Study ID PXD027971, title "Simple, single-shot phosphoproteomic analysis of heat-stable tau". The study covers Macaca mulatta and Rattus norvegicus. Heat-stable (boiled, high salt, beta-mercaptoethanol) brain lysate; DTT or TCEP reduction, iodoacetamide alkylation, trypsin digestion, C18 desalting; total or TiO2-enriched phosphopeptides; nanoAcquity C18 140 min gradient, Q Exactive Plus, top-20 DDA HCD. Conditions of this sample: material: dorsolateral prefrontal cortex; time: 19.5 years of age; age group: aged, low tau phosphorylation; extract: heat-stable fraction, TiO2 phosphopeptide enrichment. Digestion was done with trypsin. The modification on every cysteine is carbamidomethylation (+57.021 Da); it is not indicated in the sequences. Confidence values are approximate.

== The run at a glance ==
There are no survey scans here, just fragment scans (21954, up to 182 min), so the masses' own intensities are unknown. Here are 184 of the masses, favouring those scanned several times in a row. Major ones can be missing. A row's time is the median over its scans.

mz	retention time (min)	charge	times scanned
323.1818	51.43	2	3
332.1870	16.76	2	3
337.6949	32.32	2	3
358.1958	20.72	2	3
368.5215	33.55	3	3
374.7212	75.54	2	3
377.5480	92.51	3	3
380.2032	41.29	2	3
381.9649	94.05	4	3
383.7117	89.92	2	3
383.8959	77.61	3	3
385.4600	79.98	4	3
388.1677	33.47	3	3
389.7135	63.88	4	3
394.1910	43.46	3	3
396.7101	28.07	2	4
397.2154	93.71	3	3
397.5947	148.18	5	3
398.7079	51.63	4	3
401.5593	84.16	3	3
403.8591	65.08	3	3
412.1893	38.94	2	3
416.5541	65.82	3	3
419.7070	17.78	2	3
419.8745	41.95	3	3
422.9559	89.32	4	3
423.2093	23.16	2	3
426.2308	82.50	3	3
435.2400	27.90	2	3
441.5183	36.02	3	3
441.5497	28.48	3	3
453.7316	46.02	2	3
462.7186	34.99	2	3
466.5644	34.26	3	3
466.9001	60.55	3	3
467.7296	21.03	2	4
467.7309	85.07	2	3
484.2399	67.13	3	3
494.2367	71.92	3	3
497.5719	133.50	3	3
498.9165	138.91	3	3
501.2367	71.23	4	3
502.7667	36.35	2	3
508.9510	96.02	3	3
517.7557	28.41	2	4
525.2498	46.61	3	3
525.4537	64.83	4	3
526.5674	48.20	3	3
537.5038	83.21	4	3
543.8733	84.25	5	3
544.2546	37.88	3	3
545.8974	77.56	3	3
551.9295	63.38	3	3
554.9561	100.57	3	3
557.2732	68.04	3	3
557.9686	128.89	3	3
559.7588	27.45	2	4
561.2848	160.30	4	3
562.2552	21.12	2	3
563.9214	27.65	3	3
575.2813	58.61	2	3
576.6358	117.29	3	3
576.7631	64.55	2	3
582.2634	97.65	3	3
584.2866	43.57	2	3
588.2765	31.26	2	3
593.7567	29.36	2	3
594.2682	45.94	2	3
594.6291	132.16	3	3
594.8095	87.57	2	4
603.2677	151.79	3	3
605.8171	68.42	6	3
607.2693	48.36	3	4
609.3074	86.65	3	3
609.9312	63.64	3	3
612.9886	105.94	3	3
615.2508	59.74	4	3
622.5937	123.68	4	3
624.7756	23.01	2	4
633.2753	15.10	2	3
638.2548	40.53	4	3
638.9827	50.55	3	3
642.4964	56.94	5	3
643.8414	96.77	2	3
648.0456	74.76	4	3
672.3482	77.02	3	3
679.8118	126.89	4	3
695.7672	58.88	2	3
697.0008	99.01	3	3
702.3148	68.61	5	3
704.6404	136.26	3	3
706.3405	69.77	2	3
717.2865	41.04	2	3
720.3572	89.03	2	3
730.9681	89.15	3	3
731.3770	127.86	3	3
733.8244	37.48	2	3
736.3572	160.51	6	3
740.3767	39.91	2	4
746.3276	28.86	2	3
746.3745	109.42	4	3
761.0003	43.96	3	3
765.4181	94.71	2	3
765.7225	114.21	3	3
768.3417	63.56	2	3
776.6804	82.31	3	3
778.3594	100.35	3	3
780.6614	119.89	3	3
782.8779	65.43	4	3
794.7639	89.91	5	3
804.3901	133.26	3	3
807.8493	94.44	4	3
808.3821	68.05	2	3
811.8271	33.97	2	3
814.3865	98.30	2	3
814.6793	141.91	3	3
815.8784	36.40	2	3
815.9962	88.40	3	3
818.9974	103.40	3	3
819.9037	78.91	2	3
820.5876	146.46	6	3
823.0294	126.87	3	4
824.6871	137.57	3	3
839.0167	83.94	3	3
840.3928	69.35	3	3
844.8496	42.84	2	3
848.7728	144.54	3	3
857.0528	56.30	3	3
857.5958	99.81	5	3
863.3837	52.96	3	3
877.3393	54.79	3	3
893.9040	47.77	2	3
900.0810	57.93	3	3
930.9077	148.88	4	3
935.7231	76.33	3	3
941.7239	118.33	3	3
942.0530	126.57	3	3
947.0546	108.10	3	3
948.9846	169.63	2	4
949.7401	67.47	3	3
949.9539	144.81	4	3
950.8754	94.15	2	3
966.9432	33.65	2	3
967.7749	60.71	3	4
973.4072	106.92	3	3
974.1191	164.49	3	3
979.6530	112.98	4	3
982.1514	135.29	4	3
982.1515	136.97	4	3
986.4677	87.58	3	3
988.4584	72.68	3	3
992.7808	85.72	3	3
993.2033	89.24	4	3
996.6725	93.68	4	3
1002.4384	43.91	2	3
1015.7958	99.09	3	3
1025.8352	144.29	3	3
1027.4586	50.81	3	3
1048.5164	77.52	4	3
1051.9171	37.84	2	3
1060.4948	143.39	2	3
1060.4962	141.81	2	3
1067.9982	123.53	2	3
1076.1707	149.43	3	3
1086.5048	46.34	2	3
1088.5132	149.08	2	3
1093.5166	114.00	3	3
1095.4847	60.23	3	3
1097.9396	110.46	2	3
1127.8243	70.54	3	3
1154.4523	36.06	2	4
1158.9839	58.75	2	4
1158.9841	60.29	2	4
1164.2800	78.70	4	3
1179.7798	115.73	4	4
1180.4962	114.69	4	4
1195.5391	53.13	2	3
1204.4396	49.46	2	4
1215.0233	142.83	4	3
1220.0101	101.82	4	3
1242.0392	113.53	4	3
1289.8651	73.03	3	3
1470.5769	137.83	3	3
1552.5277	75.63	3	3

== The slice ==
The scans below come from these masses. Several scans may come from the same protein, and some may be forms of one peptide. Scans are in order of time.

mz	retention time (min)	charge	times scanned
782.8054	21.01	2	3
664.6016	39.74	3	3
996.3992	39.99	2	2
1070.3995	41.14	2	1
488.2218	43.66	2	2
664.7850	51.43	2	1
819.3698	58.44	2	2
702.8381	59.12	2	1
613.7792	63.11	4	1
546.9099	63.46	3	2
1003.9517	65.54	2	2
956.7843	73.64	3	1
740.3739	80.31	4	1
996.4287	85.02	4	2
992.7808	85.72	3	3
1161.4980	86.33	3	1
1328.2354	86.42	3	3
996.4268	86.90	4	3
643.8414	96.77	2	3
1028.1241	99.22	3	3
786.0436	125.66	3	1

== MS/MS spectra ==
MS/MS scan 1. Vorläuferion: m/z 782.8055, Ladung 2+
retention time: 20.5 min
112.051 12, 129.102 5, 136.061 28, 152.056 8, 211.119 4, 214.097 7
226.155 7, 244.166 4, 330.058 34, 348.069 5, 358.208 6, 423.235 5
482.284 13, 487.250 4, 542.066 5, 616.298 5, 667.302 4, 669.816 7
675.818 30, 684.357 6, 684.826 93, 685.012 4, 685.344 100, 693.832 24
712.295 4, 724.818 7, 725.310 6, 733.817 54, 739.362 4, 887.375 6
Annotated peaks: 244.17 = y2+, 358.21 = y4+, 487.25 = y5+, 616.30 = y6+, 667.30 = b6+, 129.10 = y1-H2O+, 226.16 = y2-H2O+, 887.38 = y9-H3PO4+, 211.12 = b2-NH3+, 482.28 = b5-H3PO4+, 733.82 = prec-H3PO4++
Proposed sequence: ARKGS[+79.9663]SS[+79.9663]DEEGGPK (moderate, 65%); ARKGS[+79.9663]S[+79.9663]SDEEGGPK (very weak, 25%)

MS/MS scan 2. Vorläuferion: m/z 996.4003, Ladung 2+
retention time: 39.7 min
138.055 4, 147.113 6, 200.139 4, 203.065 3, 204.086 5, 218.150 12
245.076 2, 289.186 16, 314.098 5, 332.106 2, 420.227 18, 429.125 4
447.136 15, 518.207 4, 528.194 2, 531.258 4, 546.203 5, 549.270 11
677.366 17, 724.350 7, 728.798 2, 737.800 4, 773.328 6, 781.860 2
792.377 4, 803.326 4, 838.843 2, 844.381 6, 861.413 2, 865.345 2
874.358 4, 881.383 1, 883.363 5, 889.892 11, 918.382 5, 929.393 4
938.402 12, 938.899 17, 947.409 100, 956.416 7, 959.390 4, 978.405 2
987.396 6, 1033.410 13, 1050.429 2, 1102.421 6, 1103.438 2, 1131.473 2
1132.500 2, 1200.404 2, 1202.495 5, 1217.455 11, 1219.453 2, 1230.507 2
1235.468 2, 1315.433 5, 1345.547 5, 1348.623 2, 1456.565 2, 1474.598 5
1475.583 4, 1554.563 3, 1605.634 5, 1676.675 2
Annotated peaks: 147.11 = y1+, 218.15 = y2+, 289.19 = y3+, 420.23 = y4+, 549.27 = y5+, 677.37 = y6+, 792.38 = y7+, 959.39 = y8+, 1230.51 = y10+, 773.33 = y13++, 938.90 = y16++, 203.07 = b2+, 332.11 = b3+, 447.14 = b4+, 546.20 = b5+, 918.38 = b8+, 1033.41 = b9+, 1200.40 = b10+, 1315.43 = b11+, 200.14 = y2-H2O+, 531.26 = y5-H2O+, 861.41 = y8-H3PO4+, 1348.62 = y12-H3PO4+, 724.35 = y13-H3PO4++, 781.86 = y14-H3PO4++, 889.89 = y16-H3PO4++, 314.10 = b3-H2O+, 429.13 = b4-H2O+, 528.19 = b5-H2O+, 1102.42 = b10-H3PO4+, 1217.46 = b11-H3PO4+, 1345.55 = b12-H3PO4+, 1474.60 = b13-H3PO4+, 1554.56 = b13-H2O+, 737.80 = b13-H3PO4++, 1605.63 = b14-H3PO4+, 803.33 = b14-H3PO4++, 1676.68 = b15-H3PO4+, 838.84 = b15-H3PO4++, 874.36 = b16-H3PO4++, 518.21 = a5+, 947.41 = prec-H3PO4++, 987.40 = prec-H2O++, 245.08 = internal ED
Proposed sequence: DSEDVSERDS[+79.9663]DKEMAAK (very strong, 99%)

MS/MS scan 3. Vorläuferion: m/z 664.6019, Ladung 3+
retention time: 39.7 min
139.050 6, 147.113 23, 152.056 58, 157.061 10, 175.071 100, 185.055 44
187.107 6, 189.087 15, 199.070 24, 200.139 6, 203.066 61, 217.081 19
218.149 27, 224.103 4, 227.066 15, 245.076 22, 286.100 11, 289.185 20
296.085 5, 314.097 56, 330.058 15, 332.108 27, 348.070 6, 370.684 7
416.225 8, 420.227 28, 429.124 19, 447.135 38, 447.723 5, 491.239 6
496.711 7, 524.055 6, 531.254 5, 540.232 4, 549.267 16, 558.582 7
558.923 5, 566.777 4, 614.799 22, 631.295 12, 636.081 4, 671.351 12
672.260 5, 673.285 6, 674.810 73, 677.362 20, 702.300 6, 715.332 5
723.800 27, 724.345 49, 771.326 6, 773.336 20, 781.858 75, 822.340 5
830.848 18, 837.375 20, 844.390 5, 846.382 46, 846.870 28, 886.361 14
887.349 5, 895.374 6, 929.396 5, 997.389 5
Same neutral mass as scan 2, in a different charge state and at about the same time. The peaks in common include that scan's b4+, y1+, y2+, y3+, y4+, y5+, y6+ and y13++.
Annotated peaks: 147.11 = y1+, 218.15 = y2+, 289.19 = y3+, 420.23 = y4+, 549.27 = y5+, 677.36 = y6+, 723.80 = y12++, 773.34 = y13++, 830.85 = y14++, 895.37 = y15++, 203.07 = b2+, 332.11 = b3+, 447.14 = b4+, 200.14 = y2-H2O+, 531.25 = y5-H2O+, 566.78 = y10-H3PO4++, 631.30 = y11-H3PO4++, 674.81 = y12-H3PO4++, 724.35 = y13-H3PO4++, 781.86 = y14-H3PO4++, 822.34 = y14-NH3++, 846.38 = y15-H3PO4++, 886.36 = y15-H2O++, 185.06 = b2-H2O+, 314.10 = b3-H2O+, 429.12 = b4-H2O+, 673.29 = b12-H3PO4++, 175.07 = a2+, 187.11 = internal VS, 189.09 = internal SE-CO, 199.07 = internal SE-H2O, 217.08 = internal SE, 227.07 = internal ED-H2O, 245.08 = internal ED
Proposed sequence: DSEDVSERDS[+79.9663]DKEMAAK (very strong, 98%)

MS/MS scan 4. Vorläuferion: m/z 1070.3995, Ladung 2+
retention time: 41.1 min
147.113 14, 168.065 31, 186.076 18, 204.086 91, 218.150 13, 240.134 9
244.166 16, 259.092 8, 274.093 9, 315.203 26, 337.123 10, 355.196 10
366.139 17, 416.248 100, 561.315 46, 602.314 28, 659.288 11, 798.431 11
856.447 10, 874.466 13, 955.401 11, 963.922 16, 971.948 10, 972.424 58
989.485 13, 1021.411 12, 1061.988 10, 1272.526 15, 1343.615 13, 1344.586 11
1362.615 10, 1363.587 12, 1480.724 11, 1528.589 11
Annotated peaks: 147.11 = y1+, 218.15 = y2+, 416.25 = y4+, 602.31 = y6+, 874.47 = y9+, 989.49 = y10+, 1362.62 = y13+, 856.45 = y9-H2O+, 1344.59 = y13-H2O+, 240.13 = b3-H3PO4+, 1021.41 = prec-H3PO4++
Proposed sequence: GLS[+79.9663]GSS[+79.9663]EDEEDSGKGEPTAK (very weak, 35%); GLS[+79.9663]GS[+79.9663]SEDEEDSGKGEPTAK (very weak, 30%); GLSGS[+79.9663]S[+79.9663]EDEEDSGKGEPTAK (very weak, 20%)

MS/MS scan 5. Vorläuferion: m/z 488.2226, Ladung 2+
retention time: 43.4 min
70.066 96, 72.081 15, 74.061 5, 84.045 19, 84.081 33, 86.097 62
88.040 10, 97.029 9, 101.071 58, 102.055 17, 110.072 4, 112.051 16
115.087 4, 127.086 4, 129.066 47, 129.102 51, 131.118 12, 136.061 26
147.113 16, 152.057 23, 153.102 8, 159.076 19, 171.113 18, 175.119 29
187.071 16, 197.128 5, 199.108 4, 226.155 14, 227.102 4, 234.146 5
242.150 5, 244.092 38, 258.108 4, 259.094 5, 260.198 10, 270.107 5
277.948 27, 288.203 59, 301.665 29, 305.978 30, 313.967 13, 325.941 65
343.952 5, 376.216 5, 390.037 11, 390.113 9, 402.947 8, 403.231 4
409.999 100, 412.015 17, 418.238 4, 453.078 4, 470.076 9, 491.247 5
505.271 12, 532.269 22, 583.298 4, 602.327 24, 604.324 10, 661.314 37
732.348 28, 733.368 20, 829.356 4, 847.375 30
Annotated peaks: 147.11 = y1+, 234.15 = y2+, 532.27 = y6+, 661.31 = y7+, 732.35 = y8+, 187.07 = b2+, 244.09 = b3+, 129.10 = y1-H2O+, 829.36 = y10-NH3+, 102.06 = a1+, 159.08 = a2+, 258.11 = internal GAE, 70.07 = imm(P), 84.05 = imm(E-H2O), 84.08 = imm(K-NH3)
Proposed sequence: EGGAEGSPGSK (moderate, 80%)

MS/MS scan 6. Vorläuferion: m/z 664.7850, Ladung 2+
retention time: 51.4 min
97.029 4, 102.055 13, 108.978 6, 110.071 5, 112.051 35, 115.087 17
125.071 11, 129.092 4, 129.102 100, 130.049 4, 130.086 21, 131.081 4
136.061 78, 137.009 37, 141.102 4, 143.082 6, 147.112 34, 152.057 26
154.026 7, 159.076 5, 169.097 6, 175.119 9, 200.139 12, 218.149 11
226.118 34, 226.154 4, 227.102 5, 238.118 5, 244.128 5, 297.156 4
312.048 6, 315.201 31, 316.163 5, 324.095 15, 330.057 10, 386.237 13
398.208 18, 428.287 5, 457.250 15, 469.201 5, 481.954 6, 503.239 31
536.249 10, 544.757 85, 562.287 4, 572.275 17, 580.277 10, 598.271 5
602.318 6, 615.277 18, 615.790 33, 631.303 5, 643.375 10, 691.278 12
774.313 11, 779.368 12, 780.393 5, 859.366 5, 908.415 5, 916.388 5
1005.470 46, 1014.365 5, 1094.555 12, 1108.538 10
Annotated peaks: 147.11 = y1+, 218.15 = y2+, 315.20 = y3+, 428.29 = y4+, 779.37 = y7+, 908.42 = y8+, 1005.47 = y9+, 503.24 = y9++, 1014.37 = b8+, 129.10 = y1-H2O+, 130.09 = y1-NH3+, 200.14 = y2-H2O+, 572.28 = y10-H2O++, 916.39 = b8-H3PO4+, 615.79 = prec-H3PO4++, 102.06 = imm(E)
Proposed sequence: S[+79.9663]RPEPSS[+79.9663]LPAK (weak, 45%); S[+79.9663]RPEPS[+79.9663]SLPAK (very weak, 35%)

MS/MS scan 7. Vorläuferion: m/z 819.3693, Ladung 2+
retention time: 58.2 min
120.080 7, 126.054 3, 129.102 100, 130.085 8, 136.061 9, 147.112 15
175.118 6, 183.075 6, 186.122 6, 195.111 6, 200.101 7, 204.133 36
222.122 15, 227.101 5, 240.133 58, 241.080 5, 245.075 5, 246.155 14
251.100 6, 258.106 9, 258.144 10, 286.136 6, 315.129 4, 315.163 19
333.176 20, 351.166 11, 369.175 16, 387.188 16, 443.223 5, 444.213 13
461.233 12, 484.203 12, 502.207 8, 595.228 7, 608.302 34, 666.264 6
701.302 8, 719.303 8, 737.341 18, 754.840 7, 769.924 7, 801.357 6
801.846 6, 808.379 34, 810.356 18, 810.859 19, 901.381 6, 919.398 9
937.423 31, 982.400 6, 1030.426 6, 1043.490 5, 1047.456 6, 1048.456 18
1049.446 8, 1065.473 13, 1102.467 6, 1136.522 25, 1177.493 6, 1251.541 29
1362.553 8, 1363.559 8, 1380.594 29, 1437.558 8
Annotated peaks: 147.11 = y1+, 204.13 = y2+, 333.18 = y3+, 461.23 = y4+, 608.30 = y5+, 737.34 = y6+, 808.38 = y7+, 937.42 = y8+, 1065.47 = y9+, 1136.52 = y10+, 1251.54 = y11+, 1380.59 = y12+, 754.84 = y13++, 258.14 = b2+, 387.19 = b3+, 502.21 = b4+, 701.30 = b6+, 901.38 = b8+, 1030.43 = b9+, 1177.49 = b10+, 129.10 = y1-H2O+, 130.09 = y1-NH3+, 186.12 = y2-H2O+, 315.16 = y3-H2O+, 443.22 = y4-H2O+, 444.21 = y4-NH3+, 1047.46 = y9-H2O+, 1048.46 = y9-NH3+, 1363.56 = y12-NH3+, 240.13 = b2-H2O+, 369.18 = b3-H2O+, 484.20 = b4-H2O+, 810.36 = prec-H2O++, 810.86 = prec-NH3++, 200.10 = internal AQ, 245.08 = internal ED, 258.11 = internal QE, 315.13 = internal DAQ, 120.08 = imm(F)
Proposed sequence: EKEDAQEAEFQEGK (very strong, 99%)

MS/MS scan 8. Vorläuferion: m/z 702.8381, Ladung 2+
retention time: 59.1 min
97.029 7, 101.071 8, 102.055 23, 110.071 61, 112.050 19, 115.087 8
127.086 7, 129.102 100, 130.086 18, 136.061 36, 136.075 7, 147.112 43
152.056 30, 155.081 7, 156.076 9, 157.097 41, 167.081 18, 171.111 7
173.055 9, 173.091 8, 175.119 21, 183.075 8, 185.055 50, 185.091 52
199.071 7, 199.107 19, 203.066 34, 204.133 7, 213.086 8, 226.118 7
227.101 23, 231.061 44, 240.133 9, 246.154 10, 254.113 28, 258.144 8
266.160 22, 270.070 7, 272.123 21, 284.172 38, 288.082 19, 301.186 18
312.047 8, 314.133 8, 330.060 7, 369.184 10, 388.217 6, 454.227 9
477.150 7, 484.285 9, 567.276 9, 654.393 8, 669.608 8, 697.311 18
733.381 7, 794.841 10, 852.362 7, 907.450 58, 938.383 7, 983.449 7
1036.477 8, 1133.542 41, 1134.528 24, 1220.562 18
Annotated peaks: 147.11 = y1+, 204.13 = y2+, 697.31 = y6+, 907.45 = y8+, 454.23 = y8++, 1133.54 = y10+, 567.28 = y10++, 1220.56 = y11+, 185.09 = b2+, 272.12 = b3+, 129.10 = y1-H2O+, 130.09 = y1-NH3+, 167.08 = b2-H2O+, 254.11 = b3-H2O+, 157.10 = a2+, 314.13 = internal SPE, 102.06 = imm(E), 136.08 = imm(Y)
Proposed sequence: SPSPEPIYNSEGK (very strong, 99%)

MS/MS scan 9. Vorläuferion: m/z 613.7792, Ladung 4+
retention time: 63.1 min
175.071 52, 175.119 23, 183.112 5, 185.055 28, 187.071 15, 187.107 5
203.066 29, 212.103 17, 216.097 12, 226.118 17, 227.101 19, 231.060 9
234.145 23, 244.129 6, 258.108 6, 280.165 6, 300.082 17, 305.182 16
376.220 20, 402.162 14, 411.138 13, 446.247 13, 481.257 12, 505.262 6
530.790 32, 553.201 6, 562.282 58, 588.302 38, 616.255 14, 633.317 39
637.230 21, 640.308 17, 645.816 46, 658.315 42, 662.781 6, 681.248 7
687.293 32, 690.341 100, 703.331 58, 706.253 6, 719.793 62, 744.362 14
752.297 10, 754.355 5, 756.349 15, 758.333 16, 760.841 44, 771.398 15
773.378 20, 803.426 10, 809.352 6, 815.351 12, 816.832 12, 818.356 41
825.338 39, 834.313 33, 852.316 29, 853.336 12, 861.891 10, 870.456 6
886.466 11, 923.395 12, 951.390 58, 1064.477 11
Annotated peaks: 234.15 = y2+, 305.18 = y3+, 376.22 = y4+, 505.26 = y5+, 562.28 = y6+, 633.32 = y7+, 690.34 = y8+, 803.43 = y9+, 244.13 = b2+, 616.26 = b6+, 687.29 = b7+, 758.33 = b8+, 815.35 = b9+, 719.79 = b15++, 825.34 = b17++, 226.12 = b2-H2O+, 227.10 = b2-NH3+, 816.83 = b17-NH3++, 258.11 = internal EGA
Proposed sequence: KDEGEGAAGAGDHQDPNLGAGEAASK (very strong, 99%)

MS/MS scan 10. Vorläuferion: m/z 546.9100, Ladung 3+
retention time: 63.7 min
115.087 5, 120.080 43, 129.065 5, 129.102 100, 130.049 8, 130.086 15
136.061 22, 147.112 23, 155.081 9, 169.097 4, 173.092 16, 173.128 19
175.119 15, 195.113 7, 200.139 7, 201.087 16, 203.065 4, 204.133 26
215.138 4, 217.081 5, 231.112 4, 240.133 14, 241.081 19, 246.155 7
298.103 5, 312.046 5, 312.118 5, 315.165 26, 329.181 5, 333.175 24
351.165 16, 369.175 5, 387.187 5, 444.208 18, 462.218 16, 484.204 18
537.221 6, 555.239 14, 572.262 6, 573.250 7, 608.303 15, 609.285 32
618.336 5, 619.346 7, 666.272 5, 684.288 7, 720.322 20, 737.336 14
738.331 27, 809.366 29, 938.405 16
Relative to scan 7, the neutral mass is about 0.98 Da heavier. Recurring here: scan 7's b3+, y1+, y2+ and y3+. Shifted by that mass: that scan's y4+ to 462.22, y5+ to 609.29, y6+ to 738.33, y7+ to 809.37, y8+ to 938.41.
Annotated peaks: 147.11 = y1+, 204.13 = y2+, 333.18 = y3+, 462.22 = y4+, 609.29 = y5+, 738.33 = y6+, 809.37 = y7+, 938.41 = y8+, 387.19 = b3+, 573.25 = b5+, 129.10 = y1-H2O+, 130.09 = y1-NH3+, 315.17 = y3-H2O+, 444.21 = y4-H2O+, 720.32 = y6-H2O+, 240.13 = b2-H2O+, 369.18 = b3-H2O+, 484.20 = b4-H2O+, 555.24 = b5-H2O+, 684.29 = b6-NH3+, 173.09 = internal EA-CO, 201.09 = internal EA, 120.08 = imm(F)
Proposed sequence: EKEDAQEAEFQ[+0.9840]EGK (very strong, 99%)

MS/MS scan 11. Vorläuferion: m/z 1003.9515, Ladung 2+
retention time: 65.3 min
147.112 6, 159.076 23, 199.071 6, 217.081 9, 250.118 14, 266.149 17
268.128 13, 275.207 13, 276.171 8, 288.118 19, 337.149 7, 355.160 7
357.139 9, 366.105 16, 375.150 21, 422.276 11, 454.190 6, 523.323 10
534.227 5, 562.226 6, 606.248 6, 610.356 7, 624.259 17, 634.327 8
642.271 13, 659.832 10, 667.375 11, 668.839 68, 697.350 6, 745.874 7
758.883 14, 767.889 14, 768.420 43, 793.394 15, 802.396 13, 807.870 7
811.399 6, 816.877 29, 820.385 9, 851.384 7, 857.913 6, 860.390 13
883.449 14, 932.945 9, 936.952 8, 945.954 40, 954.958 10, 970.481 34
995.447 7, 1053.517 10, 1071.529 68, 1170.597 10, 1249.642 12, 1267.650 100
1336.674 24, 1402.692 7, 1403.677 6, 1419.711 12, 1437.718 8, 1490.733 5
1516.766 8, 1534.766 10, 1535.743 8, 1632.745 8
Annotated peaks: 147.11 = y1+, 275.21 = y2+, 422.28 = y3+, 523.32 = y4+, 610.36 = y5+, 667.38 = y6+, 768.42 = y7+, 883.45 = y8+, 970.48 = y9+, 1071.53 = y10+, 1170.60 = y11+, 1267.65 = y12+, 634.33 = y12++, 1632.75 = y15+, 816.88 = y15++, 860.39 = y16++, 159.08 = b2+, 288.12 = b3+, 375.15 = b4+, 1053.52 = y10-H2O+, 1249.64 = y12-H2O+, 1336.67 = y13-H3PO4+, 668.84 = y13-H3PO4++, 1437.72 = y14-H3PO4+, 1534.77 = y15-H3PO4+, 767.89 = y15-H3PO4++, 807.87 = y15-H2O++, 811.40 = y16-H3PO4++, 851.38 = y16-H2O++, 357.14 = b4-H2O+, 454.19 = b5-H2O+, 642.27 = b7-H3PO4+, 954.96 = prec-H3PO4++, 199.07 = internal ES-H2O, 217.08 = internal ES, 276.17 = internal FK, 366.11 = internal PTS[+79.9663], 562.23 = internal PTS[+79.9663]PV
Proposed sequence: SAESPTS[+79.9663]PVTSDTGSTFKK (very strong, 99%)

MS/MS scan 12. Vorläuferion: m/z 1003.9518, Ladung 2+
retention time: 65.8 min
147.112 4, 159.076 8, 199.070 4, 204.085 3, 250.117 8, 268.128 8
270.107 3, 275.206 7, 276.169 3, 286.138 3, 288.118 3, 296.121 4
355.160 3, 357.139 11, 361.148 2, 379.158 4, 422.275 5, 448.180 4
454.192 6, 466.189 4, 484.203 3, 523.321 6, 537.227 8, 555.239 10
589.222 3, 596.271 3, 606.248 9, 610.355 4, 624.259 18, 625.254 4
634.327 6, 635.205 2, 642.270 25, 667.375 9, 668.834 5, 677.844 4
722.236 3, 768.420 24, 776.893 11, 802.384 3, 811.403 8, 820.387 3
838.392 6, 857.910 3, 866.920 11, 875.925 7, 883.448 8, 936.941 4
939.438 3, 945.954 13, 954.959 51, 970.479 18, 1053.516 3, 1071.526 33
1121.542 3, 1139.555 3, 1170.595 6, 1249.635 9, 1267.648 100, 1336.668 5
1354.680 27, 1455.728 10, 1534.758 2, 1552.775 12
The same precursor as scan 11. A modification may sit on another residue here, which would move the fragments between the two sites. The peaks in common include that scan's y6+, y7+, y8+, y9+, y10+, y11+, y12+ and y12++.
Annotated peaks: 147.11 = y1+, 275.21 = y2+, 422.28 = y3+, 523.32 = y4+, 610.36 = y5+, 667.38 = y6+, 768.42 = y7+, 883.45 = y8+, 970.48 = y9+, 1071.53 = y10+, 1170.60 = y11+, 1267.65 = y12+, 634.33 = y12++, 1354.68 = y13+, 677.84 = y13++, 1455.73 = y14+, 1552.78 = y15+, 776.89 = y15++, 159.08 = b2+, 288.12 = b3+, 1053.52 = y10-H2O+, 1249.64 = y12-H2O+, 1336.67 = y13-H2O+, 668.83 = y13-H2O++, 1534.76 = y15-H2O+, 811.40 = y16-H3PO4++, 875.93 = y17-H3PO4++, 270.11 = b3-H2O+, 357.14 = b4-H3PO4+, 454.19 = b5-H3PO4+, 555.24 = b6-H3PO4+, 635.21 = b6-H2O+, 642.27 = b7-H3PO4+, 722.24 = b7-H2O+, 838.39 = b9-H3PO4+, 939.44 = b10-H3PO4+, 954.96 = prec-H3PO4++, 268.13 = internal PTS-H2O, 276.17 = internal FK, 286.14 = internal PTS
Proposed sequence: SAES[+79.9663]PTSPVTSDTGSTFKK (very strong, 99%)

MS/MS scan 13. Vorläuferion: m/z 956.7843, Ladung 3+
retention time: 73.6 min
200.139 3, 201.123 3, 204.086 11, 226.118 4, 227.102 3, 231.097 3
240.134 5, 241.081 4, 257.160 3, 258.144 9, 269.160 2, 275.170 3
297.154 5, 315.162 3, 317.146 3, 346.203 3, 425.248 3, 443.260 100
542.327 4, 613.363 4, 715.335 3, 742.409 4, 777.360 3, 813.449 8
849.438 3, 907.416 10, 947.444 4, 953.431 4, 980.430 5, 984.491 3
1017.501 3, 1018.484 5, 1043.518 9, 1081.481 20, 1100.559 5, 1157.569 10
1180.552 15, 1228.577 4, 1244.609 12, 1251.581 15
Annotated peaks: 275.17 = y2+, 346.20 = y3+, 443.26 = y4+, 542.33 = y5+, 613.36 = y6+, 742.41 = y7+, 813.45 = y8+, 1043.52 = y10+, 1100.56 = y11+, 1157.57 = y12+, 1244.61 = y13+, 201.12 = b2+, 1081.48 = b9+, 1180.55 = b10+, 1251.58 = b11+, 257.16 = y2-H2O+, 258.14 = y2-NH3+, 425.25 = y4-H2O+, 231.10 = internal TE, 297.15 = internal PAQ, 317.15 = internal TQS
Proposed sequence: TVEIHEENEVASGTQSGGTEAEAVPAQK (very strong, 99%)

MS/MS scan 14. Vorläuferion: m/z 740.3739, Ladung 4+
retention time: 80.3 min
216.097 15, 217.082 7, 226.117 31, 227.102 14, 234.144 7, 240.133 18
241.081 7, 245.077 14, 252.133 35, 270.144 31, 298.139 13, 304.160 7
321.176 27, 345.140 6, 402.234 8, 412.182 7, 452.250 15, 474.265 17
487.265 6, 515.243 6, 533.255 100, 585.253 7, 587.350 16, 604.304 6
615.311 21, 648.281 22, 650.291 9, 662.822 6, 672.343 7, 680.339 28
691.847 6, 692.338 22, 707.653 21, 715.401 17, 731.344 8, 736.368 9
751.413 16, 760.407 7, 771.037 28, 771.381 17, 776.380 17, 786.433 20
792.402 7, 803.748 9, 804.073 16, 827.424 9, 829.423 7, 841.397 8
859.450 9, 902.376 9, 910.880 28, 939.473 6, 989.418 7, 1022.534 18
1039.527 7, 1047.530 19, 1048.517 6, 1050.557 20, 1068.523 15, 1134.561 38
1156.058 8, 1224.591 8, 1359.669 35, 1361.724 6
Annotated peaks: 234.14 = y2+, 321.18 = y3+, 533.26 = y5+, 648.28 = y6+, 776.38 = y7+, 1047.53 = y10+, 1134.56 = y11+, 1359.67 = y13+, 680.34 = y13++, 803.75 = y22+++, 270.14 = b3+, 672.34 = b12++, 736.37 = b13++, 515.24 = y5-H2O+, 252.13 = b3-H2O+, 452.25 = b5-H3PO4+, 751.41 = b14-H3PO4++, 216.10 = internal QS, 226.12 = internal PQ
Proposed sequence: TPALS[+79.9663]PQRPLTTQQPQSGTLKDPDSSK (moderate, 70%); T[+79.9663]PALSPQRPLTTQQPQSGTLKDPDSSK (very weak, 10%); TPALSPQRPLT[+79.9663]TQQPQSGTLKDPDSSK (very weak, 5%)

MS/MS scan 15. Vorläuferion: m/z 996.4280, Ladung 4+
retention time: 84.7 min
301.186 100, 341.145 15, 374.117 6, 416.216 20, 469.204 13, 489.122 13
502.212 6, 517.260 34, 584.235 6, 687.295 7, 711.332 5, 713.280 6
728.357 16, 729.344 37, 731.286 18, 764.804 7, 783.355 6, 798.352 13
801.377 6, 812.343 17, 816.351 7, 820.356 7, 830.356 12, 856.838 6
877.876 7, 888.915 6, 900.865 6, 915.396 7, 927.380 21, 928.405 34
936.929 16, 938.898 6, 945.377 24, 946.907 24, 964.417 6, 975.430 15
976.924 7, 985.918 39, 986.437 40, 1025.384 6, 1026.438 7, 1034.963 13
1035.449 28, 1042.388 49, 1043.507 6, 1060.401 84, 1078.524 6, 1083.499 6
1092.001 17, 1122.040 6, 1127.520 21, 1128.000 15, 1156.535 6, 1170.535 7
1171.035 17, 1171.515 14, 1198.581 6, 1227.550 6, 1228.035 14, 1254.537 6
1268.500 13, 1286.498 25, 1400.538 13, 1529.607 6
Annotated peaks: 301.19 = y3+, 416.22 = y4+, 517.26 = y5+, 729.34 = y7+, 928.41 = y18++, 985.92 = y19++, 1035.45 = y20++, 1092.00 = y21++, 1127.52 = y22++, 1171.04 = y23++, 1228.04 = y24++, 374.12 = b3+, 502.21 = b4+, 731.29 = b7+, 830.36 = b8+, 945.38 = b9+, 1060.40 = b10+, 1286.50 = b12+, 1400.54 = b13+, 764.80 = b14++, 900.87 = b17++, 711.33 = y7-H2O+, 798.35 = y8-H2O+, 1156.54 = y11-H2O+, 936.93 = y19-H3PO4++, 976.92 = y19-H2O++, 1026.44 = y20-H2O++, 1083.50 = y21-NH3++, 1078.52 = y22-H3PO4++, 1122.04 = y23-H3PO4++, 713.28 = b7-H2O+, 812.34 = b8-H2O+, 927.38 = b9-H2O+, 1042.39 = b10-H2O+, 1268.50 = b12-H2O+, 856.84 = b16-NH3++, 341.15 = internal PEN, 469.20 = internal PENQ
Proposed sequence: EDEKGGDVDDPENQNSALVDT[+79.9663]DASGGLTKESPDTN[+0.9840]GPK (strong, 90%)

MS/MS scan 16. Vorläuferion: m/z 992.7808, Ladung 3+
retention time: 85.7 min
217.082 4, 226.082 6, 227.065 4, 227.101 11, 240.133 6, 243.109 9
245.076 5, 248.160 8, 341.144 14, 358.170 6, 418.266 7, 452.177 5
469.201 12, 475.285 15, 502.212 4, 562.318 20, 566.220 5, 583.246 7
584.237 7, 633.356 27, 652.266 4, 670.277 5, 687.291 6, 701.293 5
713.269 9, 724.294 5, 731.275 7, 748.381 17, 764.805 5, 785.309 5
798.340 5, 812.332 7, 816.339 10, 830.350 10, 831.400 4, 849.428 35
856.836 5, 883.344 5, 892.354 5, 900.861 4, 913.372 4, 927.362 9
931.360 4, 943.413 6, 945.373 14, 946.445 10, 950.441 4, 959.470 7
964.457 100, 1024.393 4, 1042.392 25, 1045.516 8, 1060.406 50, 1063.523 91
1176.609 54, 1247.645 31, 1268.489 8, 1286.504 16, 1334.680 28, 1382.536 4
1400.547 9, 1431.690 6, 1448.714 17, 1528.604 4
Relative to scan 15, this peptide measures about 1006.36 Da lighter. Shared peaks include that scan's b7+, b8+, b9+, b10+, b12+, b13+, b14++ and b17++.
Annotated peaks: 248.16 = y2+, 418.27 = y4+, 475.29 = y5+, 562.32 = y6+, 633.36 = y7+, 748.38 = y8+, 849.43 = y9+, 964.46 = y10+, 1063.52 = y11+, 1176.61 = y12+, 1247.65 = y13+, 1334.68 = y14+, 1448.71 = y15+, 245.08 = b2+, 502.21 = b4+, 731.28 = b7+, 830.35 = b8+, 945.37 = b9+, 1060.41 = b10+, 1286.50 = b12+, 1400.55 = b13+, 1528.60 = b14+, 764.81 = b14++, 900.86 = b17++, 946.45 = y10-H2O+, 1045.52 = y11-H2O+, 1431.69 = y15-NH3+, 950.44 = y19-NH3++, 227.07 = b2-H2O+, 713.27 = b7-H2O+, 812.33 = b8-H2O+, 927.36 = b9-H2O+, 1042.39 = b10-H2O+, 1268.49 = b12-H2O+, 1382.54 = b13-H2O+, 856.84 = b16-NH3++, 892.35 = b17-NH3++, 217.08 = a2+, 227.10 = internal PE, 243.11 = internal NQ, 341.14 = internal PEN, 358.17 = internal KGGD, 469.20 = internal PENQ, 583.25 = internal PENQN, 670.28 = internal PENQNS
Proposed sequence: EDEKGGDVDDPENQNSALVDTDASGGLTK (very strong, 99%)

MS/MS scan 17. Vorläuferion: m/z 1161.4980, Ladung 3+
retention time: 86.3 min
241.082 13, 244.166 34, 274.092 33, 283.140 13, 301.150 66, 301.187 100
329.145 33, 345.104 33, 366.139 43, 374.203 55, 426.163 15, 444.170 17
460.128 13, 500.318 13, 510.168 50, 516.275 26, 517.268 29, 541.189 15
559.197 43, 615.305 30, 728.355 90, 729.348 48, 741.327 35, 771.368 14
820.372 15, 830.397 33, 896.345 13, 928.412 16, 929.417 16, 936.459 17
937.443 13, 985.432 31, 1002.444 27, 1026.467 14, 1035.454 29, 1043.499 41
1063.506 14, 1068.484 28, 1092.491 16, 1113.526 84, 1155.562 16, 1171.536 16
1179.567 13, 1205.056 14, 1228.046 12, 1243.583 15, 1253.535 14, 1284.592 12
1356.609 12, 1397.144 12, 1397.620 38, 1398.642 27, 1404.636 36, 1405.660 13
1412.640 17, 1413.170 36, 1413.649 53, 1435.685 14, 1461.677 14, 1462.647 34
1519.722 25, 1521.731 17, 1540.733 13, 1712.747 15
Annotated peaks: 244.17 = y2+, 301.19 = y3+, 516.28 = y5+, 728.36 = y7+, 1253.54 = y11+, 985.43 = y19++, 1228.05 = y24++, 1712.75 = y33++, 329.15 = b4+, 444.17 = b5+, 559.20 = b6+, 1155.56 = y11-H3PO4+, 1462.65 = y14-H2O+, 1413.17 = y28-H3PO4++, 426.16 = b5-H2O+, 541.19 = b6-H2O+, 301.15 = a4+
Proposed sequence: GGDVDDPENQN[+0.9840]SALVDTDASGGLT[+79.9663]KESPDTNGPK selected as M+1 (very weak, 35%); GGDVDDPENQNSALVDTDASGGLTKES[+79.9663]PDTNGPK selected as M+2 (very weak, 35%); GGDVDDPENQNSALVDTDASGGLT[+79.9663]KESPDTN[+0.9840]GPK selected as M+1 (very weak, 10%); GGDVDDPEN[+0.9840]QNSALVDTDASGGLT[+79.9663]KESPDTNGPK selected as M+1 (very weak, 5%)

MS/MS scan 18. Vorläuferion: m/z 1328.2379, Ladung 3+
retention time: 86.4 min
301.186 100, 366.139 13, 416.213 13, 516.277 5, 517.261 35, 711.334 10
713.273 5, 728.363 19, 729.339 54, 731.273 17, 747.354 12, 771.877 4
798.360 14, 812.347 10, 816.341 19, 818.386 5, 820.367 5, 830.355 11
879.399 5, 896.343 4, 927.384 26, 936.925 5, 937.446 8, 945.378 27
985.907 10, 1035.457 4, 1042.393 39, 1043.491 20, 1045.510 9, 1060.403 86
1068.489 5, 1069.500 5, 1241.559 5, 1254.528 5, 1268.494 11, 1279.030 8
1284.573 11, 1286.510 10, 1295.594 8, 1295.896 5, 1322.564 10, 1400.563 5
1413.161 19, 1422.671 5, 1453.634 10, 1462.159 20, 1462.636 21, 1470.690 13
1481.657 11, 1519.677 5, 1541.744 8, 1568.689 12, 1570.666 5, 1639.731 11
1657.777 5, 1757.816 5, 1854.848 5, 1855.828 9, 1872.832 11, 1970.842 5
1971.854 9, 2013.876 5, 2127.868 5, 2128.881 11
Same neutral mass as scan 15, at another charge, but 2 min later. Recurring here: scan 15's b12+, b13+, y3+, y4+, y5+, y7+, y19++ and y20++.
Annotated peaks: 301.19 = y3+, 416.21 = y4+, 517.26 = y5+, 729.34 = y7+, 1855.83 = y18+, 1970.84 = y19+, 985.91 = y19++, 1035.46 = y20++, 1462.16 = y28++, 1519.68 = y29++, 731.27 = b7+, 366.14 = b7++, 830.36 = b8+, 945.38 = b9+, 1060.40 = b10+, 1286.51 = b12+, 1400.56 = b13+, 2127.87 = b20+, 711.33 = y7-H2O+, 798.36 = y8-H2O+, 1470.69 = y15-H2O+, 1541.74 = y16-H2O+, 771.88 = y16-NH3++, 1657.78 = y17-NH3+, 1757.82 = y18-H3PO4+, 879.40 = y18-H3PO4++, 1872.83 = y19-H3PO4+, 936.93 = y19-H3PO4++, 1413.16 = y28-H3PO4++, 1453.63 = y28-NH3++, 1568.69 = y30-NH3++, 713.27 = b7-H2O+, 812.35 = b8-H2O+, 927.38 = b9-H2O+, 1042.39 = b10-H2O+, 1268.49 = b12-H2O+, 1295.59 = prec-H3PO4+++, 1322.56 = prec-NH3+++, 1971.85 = y19+ isotope, 2128.88 = b20+ isotope
Proposed sequence: EDEKGGDVDDPENQNSALVDT[+79.9663]DASGGLTKESPDTN[+0.9840]GPK (strong, 90%)

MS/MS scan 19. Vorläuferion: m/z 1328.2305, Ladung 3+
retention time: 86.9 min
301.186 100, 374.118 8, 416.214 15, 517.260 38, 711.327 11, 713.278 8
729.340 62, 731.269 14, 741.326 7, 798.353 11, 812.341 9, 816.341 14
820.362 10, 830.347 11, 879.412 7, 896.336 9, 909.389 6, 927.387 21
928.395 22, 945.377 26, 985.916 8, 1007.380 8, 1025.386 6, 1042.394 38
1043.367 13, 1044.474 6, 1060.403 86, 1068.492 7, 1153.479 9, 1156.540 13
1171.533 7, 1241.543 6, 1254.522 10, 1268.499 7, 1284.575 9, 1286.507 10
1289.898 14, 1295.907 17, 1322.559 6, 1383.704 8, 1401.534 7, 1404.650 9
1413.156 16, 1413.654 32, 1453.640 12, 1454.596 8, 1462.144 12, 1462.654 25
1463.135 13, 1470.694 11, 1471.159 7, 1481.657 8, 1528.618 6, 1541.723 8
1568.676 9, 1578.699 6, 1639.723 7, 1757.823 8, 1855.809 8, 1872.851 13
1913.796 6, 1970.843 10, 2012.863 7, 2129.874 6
The same neutral mass as scan 15, in a different charge state, but 2 min later. A modification may sit on another residue here, which would move the fragments between the two sites. The peaks in common include that scan's b10+, b12+, y3+, y4+, y5+, y7+, y18++ and y19++.
Annotated peaks: 301.19 = y3+, 416.21 = y4+, 517.26 = y5+, 729.34 = y7+, 1568.68 = y15+, 1639.72 = y16+, 820.36 = y16++, 1855.81 = y18+, 928.40 = y18++, 985.92 = y19++, 1462.14 = y28++, 374.12 = b3+, 830.35 = b8+, 945.38 = b9+, 1060.40 = b10+, 1286.51 = b12+, 1528.62 = b14+, 1913.80 = b18+, 2012.86 = b19+, 711.33 = y7-H2O+, 798.35 = y8-H2O+, 1156.54 = y11-H2O+, 1470.69 = y15-H3PO4+, 1541.72 = y16-H3PO4+, 1757.82 = y18-H3PO4+, 879.41 = y18-H3PO4++, 1872.85 = y19-H3PO4+, 1413.16 = y28-H3PO4++, 1453.64 = y28-NH3++, 713.28 = b7-H2O+, 812.34 = b8-H2O+, 1042.39 = b10-H2O+, 1043.37 = b10-NH3+, 1268.50 = b12-H2O+, 1578.70 = b31-H3PO4++, 1322.56 = prec-NH3+++, 1413.65 = y28-H3PO4++ isotope, 1462.65 = y28++ isotope
Proposed sequence: EDEKGGDVDDPENQNSALVDTDAS[+79.9663]GGLTKESPDTN[+0.9840]GPK (strong, 90%)

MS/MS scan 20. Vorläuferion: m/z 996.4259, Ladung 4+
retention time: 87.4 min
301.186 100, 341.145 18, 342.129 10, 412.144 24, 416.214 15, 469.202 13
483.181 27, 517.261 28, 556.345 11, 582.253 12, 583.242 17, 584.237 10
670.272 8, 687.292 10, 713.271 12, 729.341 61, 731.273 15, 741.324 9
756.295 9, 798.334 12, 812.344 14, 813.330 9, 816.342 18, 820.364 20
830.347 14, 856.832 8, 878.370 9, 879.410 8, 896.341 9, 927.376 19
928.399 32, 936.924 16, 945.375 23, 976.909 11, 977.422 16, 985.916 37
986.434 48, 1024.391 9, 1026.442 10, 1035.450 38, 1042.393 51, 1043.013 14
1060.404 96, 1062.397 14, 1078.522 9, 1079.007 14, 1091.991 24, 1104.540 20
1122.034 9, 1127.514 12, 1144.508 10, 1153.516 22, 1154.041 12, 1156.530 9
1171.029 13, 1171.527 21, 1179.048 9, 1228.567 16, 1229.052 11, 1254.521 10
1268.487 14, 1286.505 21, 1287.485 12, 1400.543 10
Same neutral mass as scan 19, in a different charge state and at about the same time. A modification may sit on another residue here, which would move the fragments between the two sites. Recurring here: that scan's b10+, b12+, y3+, y4+, y5+, y7+, y18++ and y19++.
Annotated peaks: 301.19 = y3+, 416.21 = y4+, 517.26 = y5+, 729.34 = y7+, 928.40 = y18++, 985.92 = y19++, 1035.45 = y20++, 1091.99 = y21++, 1127.51 = y22++, 1171.03 = y23++, 731.27 = b7+, 830.35 = b8+, 945.38 = b9+, 1060.40 = b10+, 1286.51 = b12+, 1400.54 = b13+, 879.41 = y18-H3PO4++, 936.92 = y19-H3PO4++, 976.91 = y19-H2O++, 1026.44 = y20-H2O++, 1043.01 = y21-H3PO4++, 1078.52 = y22-H3PO4++, 1122.03 = y23-H3PO4++, 1179.05 = y24-H3PO4++, 713.27 = b7-H2O+, 812.34 = b8-H2O+, 813.33 = b8-NH3+, 927.38 = b9-H2O+, 1042.39 = b10-H2O+, 1268.49 = b12-H2O+, 756.30 = b14-NH3++, 856.83 = b16-NH3++, 341.15 = internal PEN, 342.13 = internal DPE, 469.20 = internal PENQ, 583.24 = internal PENQN, 1171.53 = y23++ isotope
Proposed sequence: EDEKGGDVDDPENQNSALVDT[+79.9663]DASGGLTKESPDTN[+0.9840]GPK (strong, 90%)

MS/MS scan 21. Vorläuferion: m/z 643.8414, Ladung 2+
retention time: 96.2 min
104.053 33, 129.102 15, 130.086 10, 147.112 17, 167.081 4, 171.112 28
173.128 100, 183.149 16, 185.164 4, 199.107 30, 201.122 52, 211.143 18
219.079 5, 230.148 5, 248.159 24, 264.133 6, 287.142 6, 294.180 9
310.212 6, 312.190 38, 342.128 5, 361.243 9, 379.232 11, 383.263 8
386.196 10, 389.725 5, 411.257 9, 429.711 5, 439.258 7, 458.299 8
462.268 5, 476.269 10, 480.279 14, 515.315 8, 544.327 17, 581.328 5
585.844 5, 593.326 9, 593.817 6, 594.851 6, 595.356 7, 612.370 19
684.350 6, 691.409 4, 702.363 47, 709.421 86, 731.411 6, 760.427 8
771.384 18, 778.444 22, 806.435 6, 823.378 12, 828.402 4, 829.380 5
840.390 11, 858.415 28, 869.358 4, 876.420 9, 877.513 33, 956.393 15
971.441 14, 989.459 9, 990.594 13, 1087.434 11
Annotated peaks: 147.11 = y1+, 248.16 = y2+, 361.24 = y3+, 458.30 = y4+, 515.32 = y5+, 612.37 = y6+, 709.42 = y7+, 876.42 = y8+, 199.11 = b2+, 312.19 = b3+, 411.26 = b4+, 829.38 = b8+, 129.10 = y1-H2O+, 130.09 = y1-NH3+, 230.15 = y2-H2O+, 691.41 = y7-H2O+, 778.44 = y8-H3PO4+, 858.42 = y8-H2O+, 389.73 = y8-H3PO4++, 429.71 = y8-H2O++, 877.51 = y9-H3PO4+, 439.26 = y9-H3PO4++, 990.59 = y10-H3PO4+, 544.33 = y11-H3PO4++, 294.18 = b3-H2O+, 480.28 = b5-H3PO4+, 731.41 = b8-H3PO4+, 171.11 = a2+, 383.26 = a4+, 594.85 = prec-H3PO4++, 183.15 = internal PL-CO, 211.14 = internal PL, 310.21 = internal PLV, 462.27 = internal PPGPL, 595.36 = prec-H3PO4++ isotope
Proposed sequence: TPLVS[+79.9663]PPGPLTK (very strong, 99%)

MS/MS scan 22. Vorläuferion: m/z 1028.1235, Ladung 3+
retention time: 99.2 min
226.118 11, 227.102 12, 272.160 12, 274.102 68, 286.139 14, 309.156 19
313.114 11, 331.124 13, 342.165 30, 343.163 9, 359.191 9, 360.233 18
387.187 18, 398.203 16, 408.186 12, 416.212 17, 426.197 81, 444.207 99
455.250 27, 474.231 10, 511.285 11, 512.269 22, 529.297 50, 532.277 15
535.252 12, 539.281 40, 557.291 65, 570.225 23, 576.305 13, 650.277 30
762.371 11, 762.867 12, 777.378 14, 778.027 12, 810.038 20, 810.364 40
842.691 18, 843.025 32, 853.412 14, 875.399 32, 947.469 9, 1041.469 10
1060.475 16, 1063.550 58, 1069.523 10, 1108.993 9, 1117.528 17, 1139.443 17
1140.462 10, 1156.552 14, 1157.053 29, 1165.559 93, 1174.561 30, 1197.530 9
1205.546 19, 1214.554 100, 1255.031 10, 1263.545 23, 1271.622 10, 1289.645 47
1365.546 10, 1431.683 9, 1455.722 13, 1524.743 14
Annotated peaks: 360.23 = y3+, 576.31 = y5+, 853.41 = y7+, 1063.55 = y9+, 532.28 = y9++, 1289.65 = y11+, 1263.55 = y21++, 274.10 = b3+, 387.19 = b4+, 444.21 = b5+, 557.29 = b6+, 1271.62 = y11-H2O+, 1455.72 = y13-H3PO4+, 1060.48 = y18-H3PO4++, 1214.55 = y21-H3PO4++, 1255.03 = y21-NH3++, 426.20 = b5-H2O+, 539.28 = b6-H2O+, 1431.68 = b14-H3PO4+, 359.19 = a4+, 416.21 = a5+, 529.30 = a6+, 227.10 = internal PE, 286.14 = internal GDL, 309.16 = internal PPN, 313.11 = internal NSE-H2O, 331.12 = internal NSE, 343.16 = internal GDLG, 535.25 = internal PPNPE, 650.28 = internal PPNPED
Proposed sequence: TGDLGIPPNPEDRS[+79.9663]PS[+79.9663]PEPIYNSEGKR (strong, 90%)

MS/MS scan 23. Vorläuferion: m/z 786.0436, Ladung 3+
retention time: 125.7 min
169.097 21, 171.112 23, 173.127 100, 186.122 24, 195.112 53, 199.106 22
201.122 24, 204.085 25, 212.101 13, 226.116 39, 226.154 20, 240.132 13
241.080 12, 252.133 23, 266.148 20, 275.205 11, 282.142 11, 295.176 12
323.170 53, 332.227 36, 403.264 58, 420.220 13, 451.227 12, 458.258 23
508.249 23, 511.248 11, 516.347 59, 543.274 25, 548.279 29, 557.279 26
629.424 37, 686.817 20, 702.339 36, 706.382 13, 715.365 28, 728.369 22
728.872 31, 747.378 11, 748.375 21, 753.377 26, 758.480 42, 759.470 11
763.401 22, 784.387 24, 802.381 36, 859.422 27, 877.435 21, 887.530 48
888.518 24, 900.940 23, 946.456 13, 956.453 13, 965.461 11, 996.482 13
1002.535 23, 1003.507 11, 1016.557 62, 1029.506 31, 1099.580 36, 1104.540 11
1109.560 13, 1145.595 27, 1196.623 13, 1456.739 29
Annotated peaks: 275.21 = y2+, 332.23 = y3+, 403.26 = y4+, 516.35 = y5+, 629.42 = y6+, 1016.56 = y9+, 1145.60 = y10+, 201.12 = b2+, 458.26 = b4+, 802.38 = b7+, 1456.74 = y13-H3PO4+, 728.87 = y13-H3PO4++, 900.94 = y16-H3PO4++, 965.46 = y17-H3PO4++, 1029.51 = y18-H3PO4++, 173.13 = a2+, 753.38 = prec-H3PO4+++, 186.12 = internal GK
Proposed sequence: SLKESEQLS[+79.9663]EEEEEILAGKK (very strong, 99%)

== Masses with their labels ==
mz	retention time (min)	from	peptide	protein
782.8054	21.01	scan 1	ARKGS[+79.9663]SS[+79.9663]DEEGGPK (site uncertain)	A kinase-anchoring proteins AKAP-5 and AKAP-12 calmodulin (CaM)-binding domain-containing protein (G7MQ44)
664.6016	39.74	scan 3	DSEDVSERDS[+79.9663]DKEMAAK	A kinase-anchoring proteins AKAP-5 and AKAP-12 calmodulin (CaM)-binding domain-containing protein (G7MQ44)
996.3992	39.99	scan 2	DSEDVSERDS[+79.9663]DKEMAAK	A kinase-anchoring proteins AKAP-5 and AKAP-12 calmodulin (CaM)-binding domain-containing protein (G7MQ44)
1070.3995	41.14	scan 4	GLS[+79.9663]GSS[+79.9663]EDEEDSGKGEPTAK (site uncertain)	HIRIP3
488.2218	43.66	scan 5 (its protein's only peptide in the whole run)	EGGAEGSPGSK (uncertain)	Liat1, if the peptide is right (rests on one peptide)
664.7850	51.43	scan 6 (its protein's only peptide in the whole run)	S[+79.9663]RPEPSS[+79.9663]LPAK (only a guess)	SNRPD3, if the peptide is right (rests on one peptide)
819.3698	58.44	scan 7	EKEDAQEAEFQEGK	A kinase-anchoring proteins AKAP-5 and AKAP-12 calmodulin (CaM)-binding domain-containing protein (G7MQ44)
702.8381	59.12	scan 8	SPSPEPIYNSEGK	SF1
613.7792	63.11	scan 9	KDEGEGAAGAGDHQDPNLGAGEAASK	A kinase-anchoring proteins AKAP-5 and AKAP-12 calmodulin (CaM)-binding domain-containing protein (G7MQ44)
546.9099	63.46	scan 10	EKEDAQEAEFQ[+0.9840]EGK	A kinase-anchoring proteins AKAP-5 and AKAP-12 calmodulin (CaM)-binding domain-containing protein (G7MQ44)
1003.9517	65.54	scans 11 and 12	SAES[+79.9663]PTSPVTSDTGSTFKK	A kinase-anchoring proteins AKAP-5 and AKAP-12 calmodulin (CaM)-binding domain-containing protein (G7MQ44)
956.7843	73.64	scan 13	TVEIHEENEVASGTQSGGTEAEAVPAQK	A kinase-anchoring proteins AKAP-5 and AKAP-12 calmodulin (CaM)-binding domain-containing protein (G7MQ44)
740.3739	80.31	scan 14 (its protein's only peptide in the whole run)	TPALS[+79.9663]PQRPLTTQQPQSGTLKDPDSSK (site uncertain)	SYN2 (rests on one peptide)
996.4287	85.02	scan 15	EDEKGGDVDDPENQNSALVDT[+79.9663]DASGGLTKESPDTN[+0.9840]GPK	A kinase-anchoring proteins AKAP-5 and AKAP-12 calmodulin (CaM)-binding domain-containing protein (G7MQ44)
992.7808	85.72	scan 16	EDEKGGDVDDPENQNSALVDTDASGGLTK	A kinase-anchoring proteins AKAP-5 and AKAP-12 calmodulin (CaM)-binding domain-containing protein (G7MQ44)
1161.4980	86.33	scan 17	GGDVDDPENQN[+0.9840]SALVDTDASGGLT[+79.9663]KESPDTNGPK selected as M+1 (modification uncertain)	A kinase-anchoring proteins AKAP-5 and AKAP-12 calmodulin (CaM)-binding domain-containing protein (G7MQ44)
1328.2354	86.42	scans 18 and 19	EDEKGGDVDDPENQNSALVDTDAS[+79.9663]GGLTKESPDTN[+0.9840]GPK	A kinase-anchoring proteins AKAP-5 and AKAP-12 calmodulin (CaM)-binding domain-containing protein (G7MQ44)
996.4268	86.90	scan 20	EDEKGGDVDDPENQNSALVDT[+79.9663]DASGGLTKESPDTN[+0.9840]GPK	A kinase-anchoring proteins AKAP-5 and AKAP-12 calmodulin (CaM)-binding domain-containing protein (G7MQ44)
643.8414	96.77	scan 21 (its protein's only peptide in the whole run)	TPLVS[+79.9663]PPGPLTK	WIPF3 (rests on one peptide)
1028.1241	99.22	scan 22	TGDLGIPPNPEDRS[+79.9663]PS[+79.9663]PEPIYNSEGKR	SF1
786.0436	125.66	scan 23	SLKESEQLS[+79.9663]EEEEEILAGKK	HIRIP3

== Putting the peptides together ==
- Scans 1, 2, 3, 7, 9, 10, 11, 12, 13, 15, 16, 17, 18, 19 and 20: 9 peptides of A kinase-anchoring proteins AKAP-5 and AKAP-12 calmodulin (CaM)-binding domain-containing protein (EGK_15252, G7MQ44). These scans cover residues 57-73, 149-174, 227-245, 638-651, 1137-1164, 1644-1681 and 1684-1697 of its 1729 residues.
- Scans 4 and 23: 2 peptides of HIRA interacting protein 3 (HIRIP3, F6UD07). These scans cover residues 465-484 and 572-591 of its 800 residues.
- Scans 8 and 22: 2 peptides of Splicing factor 1 (SF1, H9EPF7). These scans cover residues 67-93 of its 639 residues.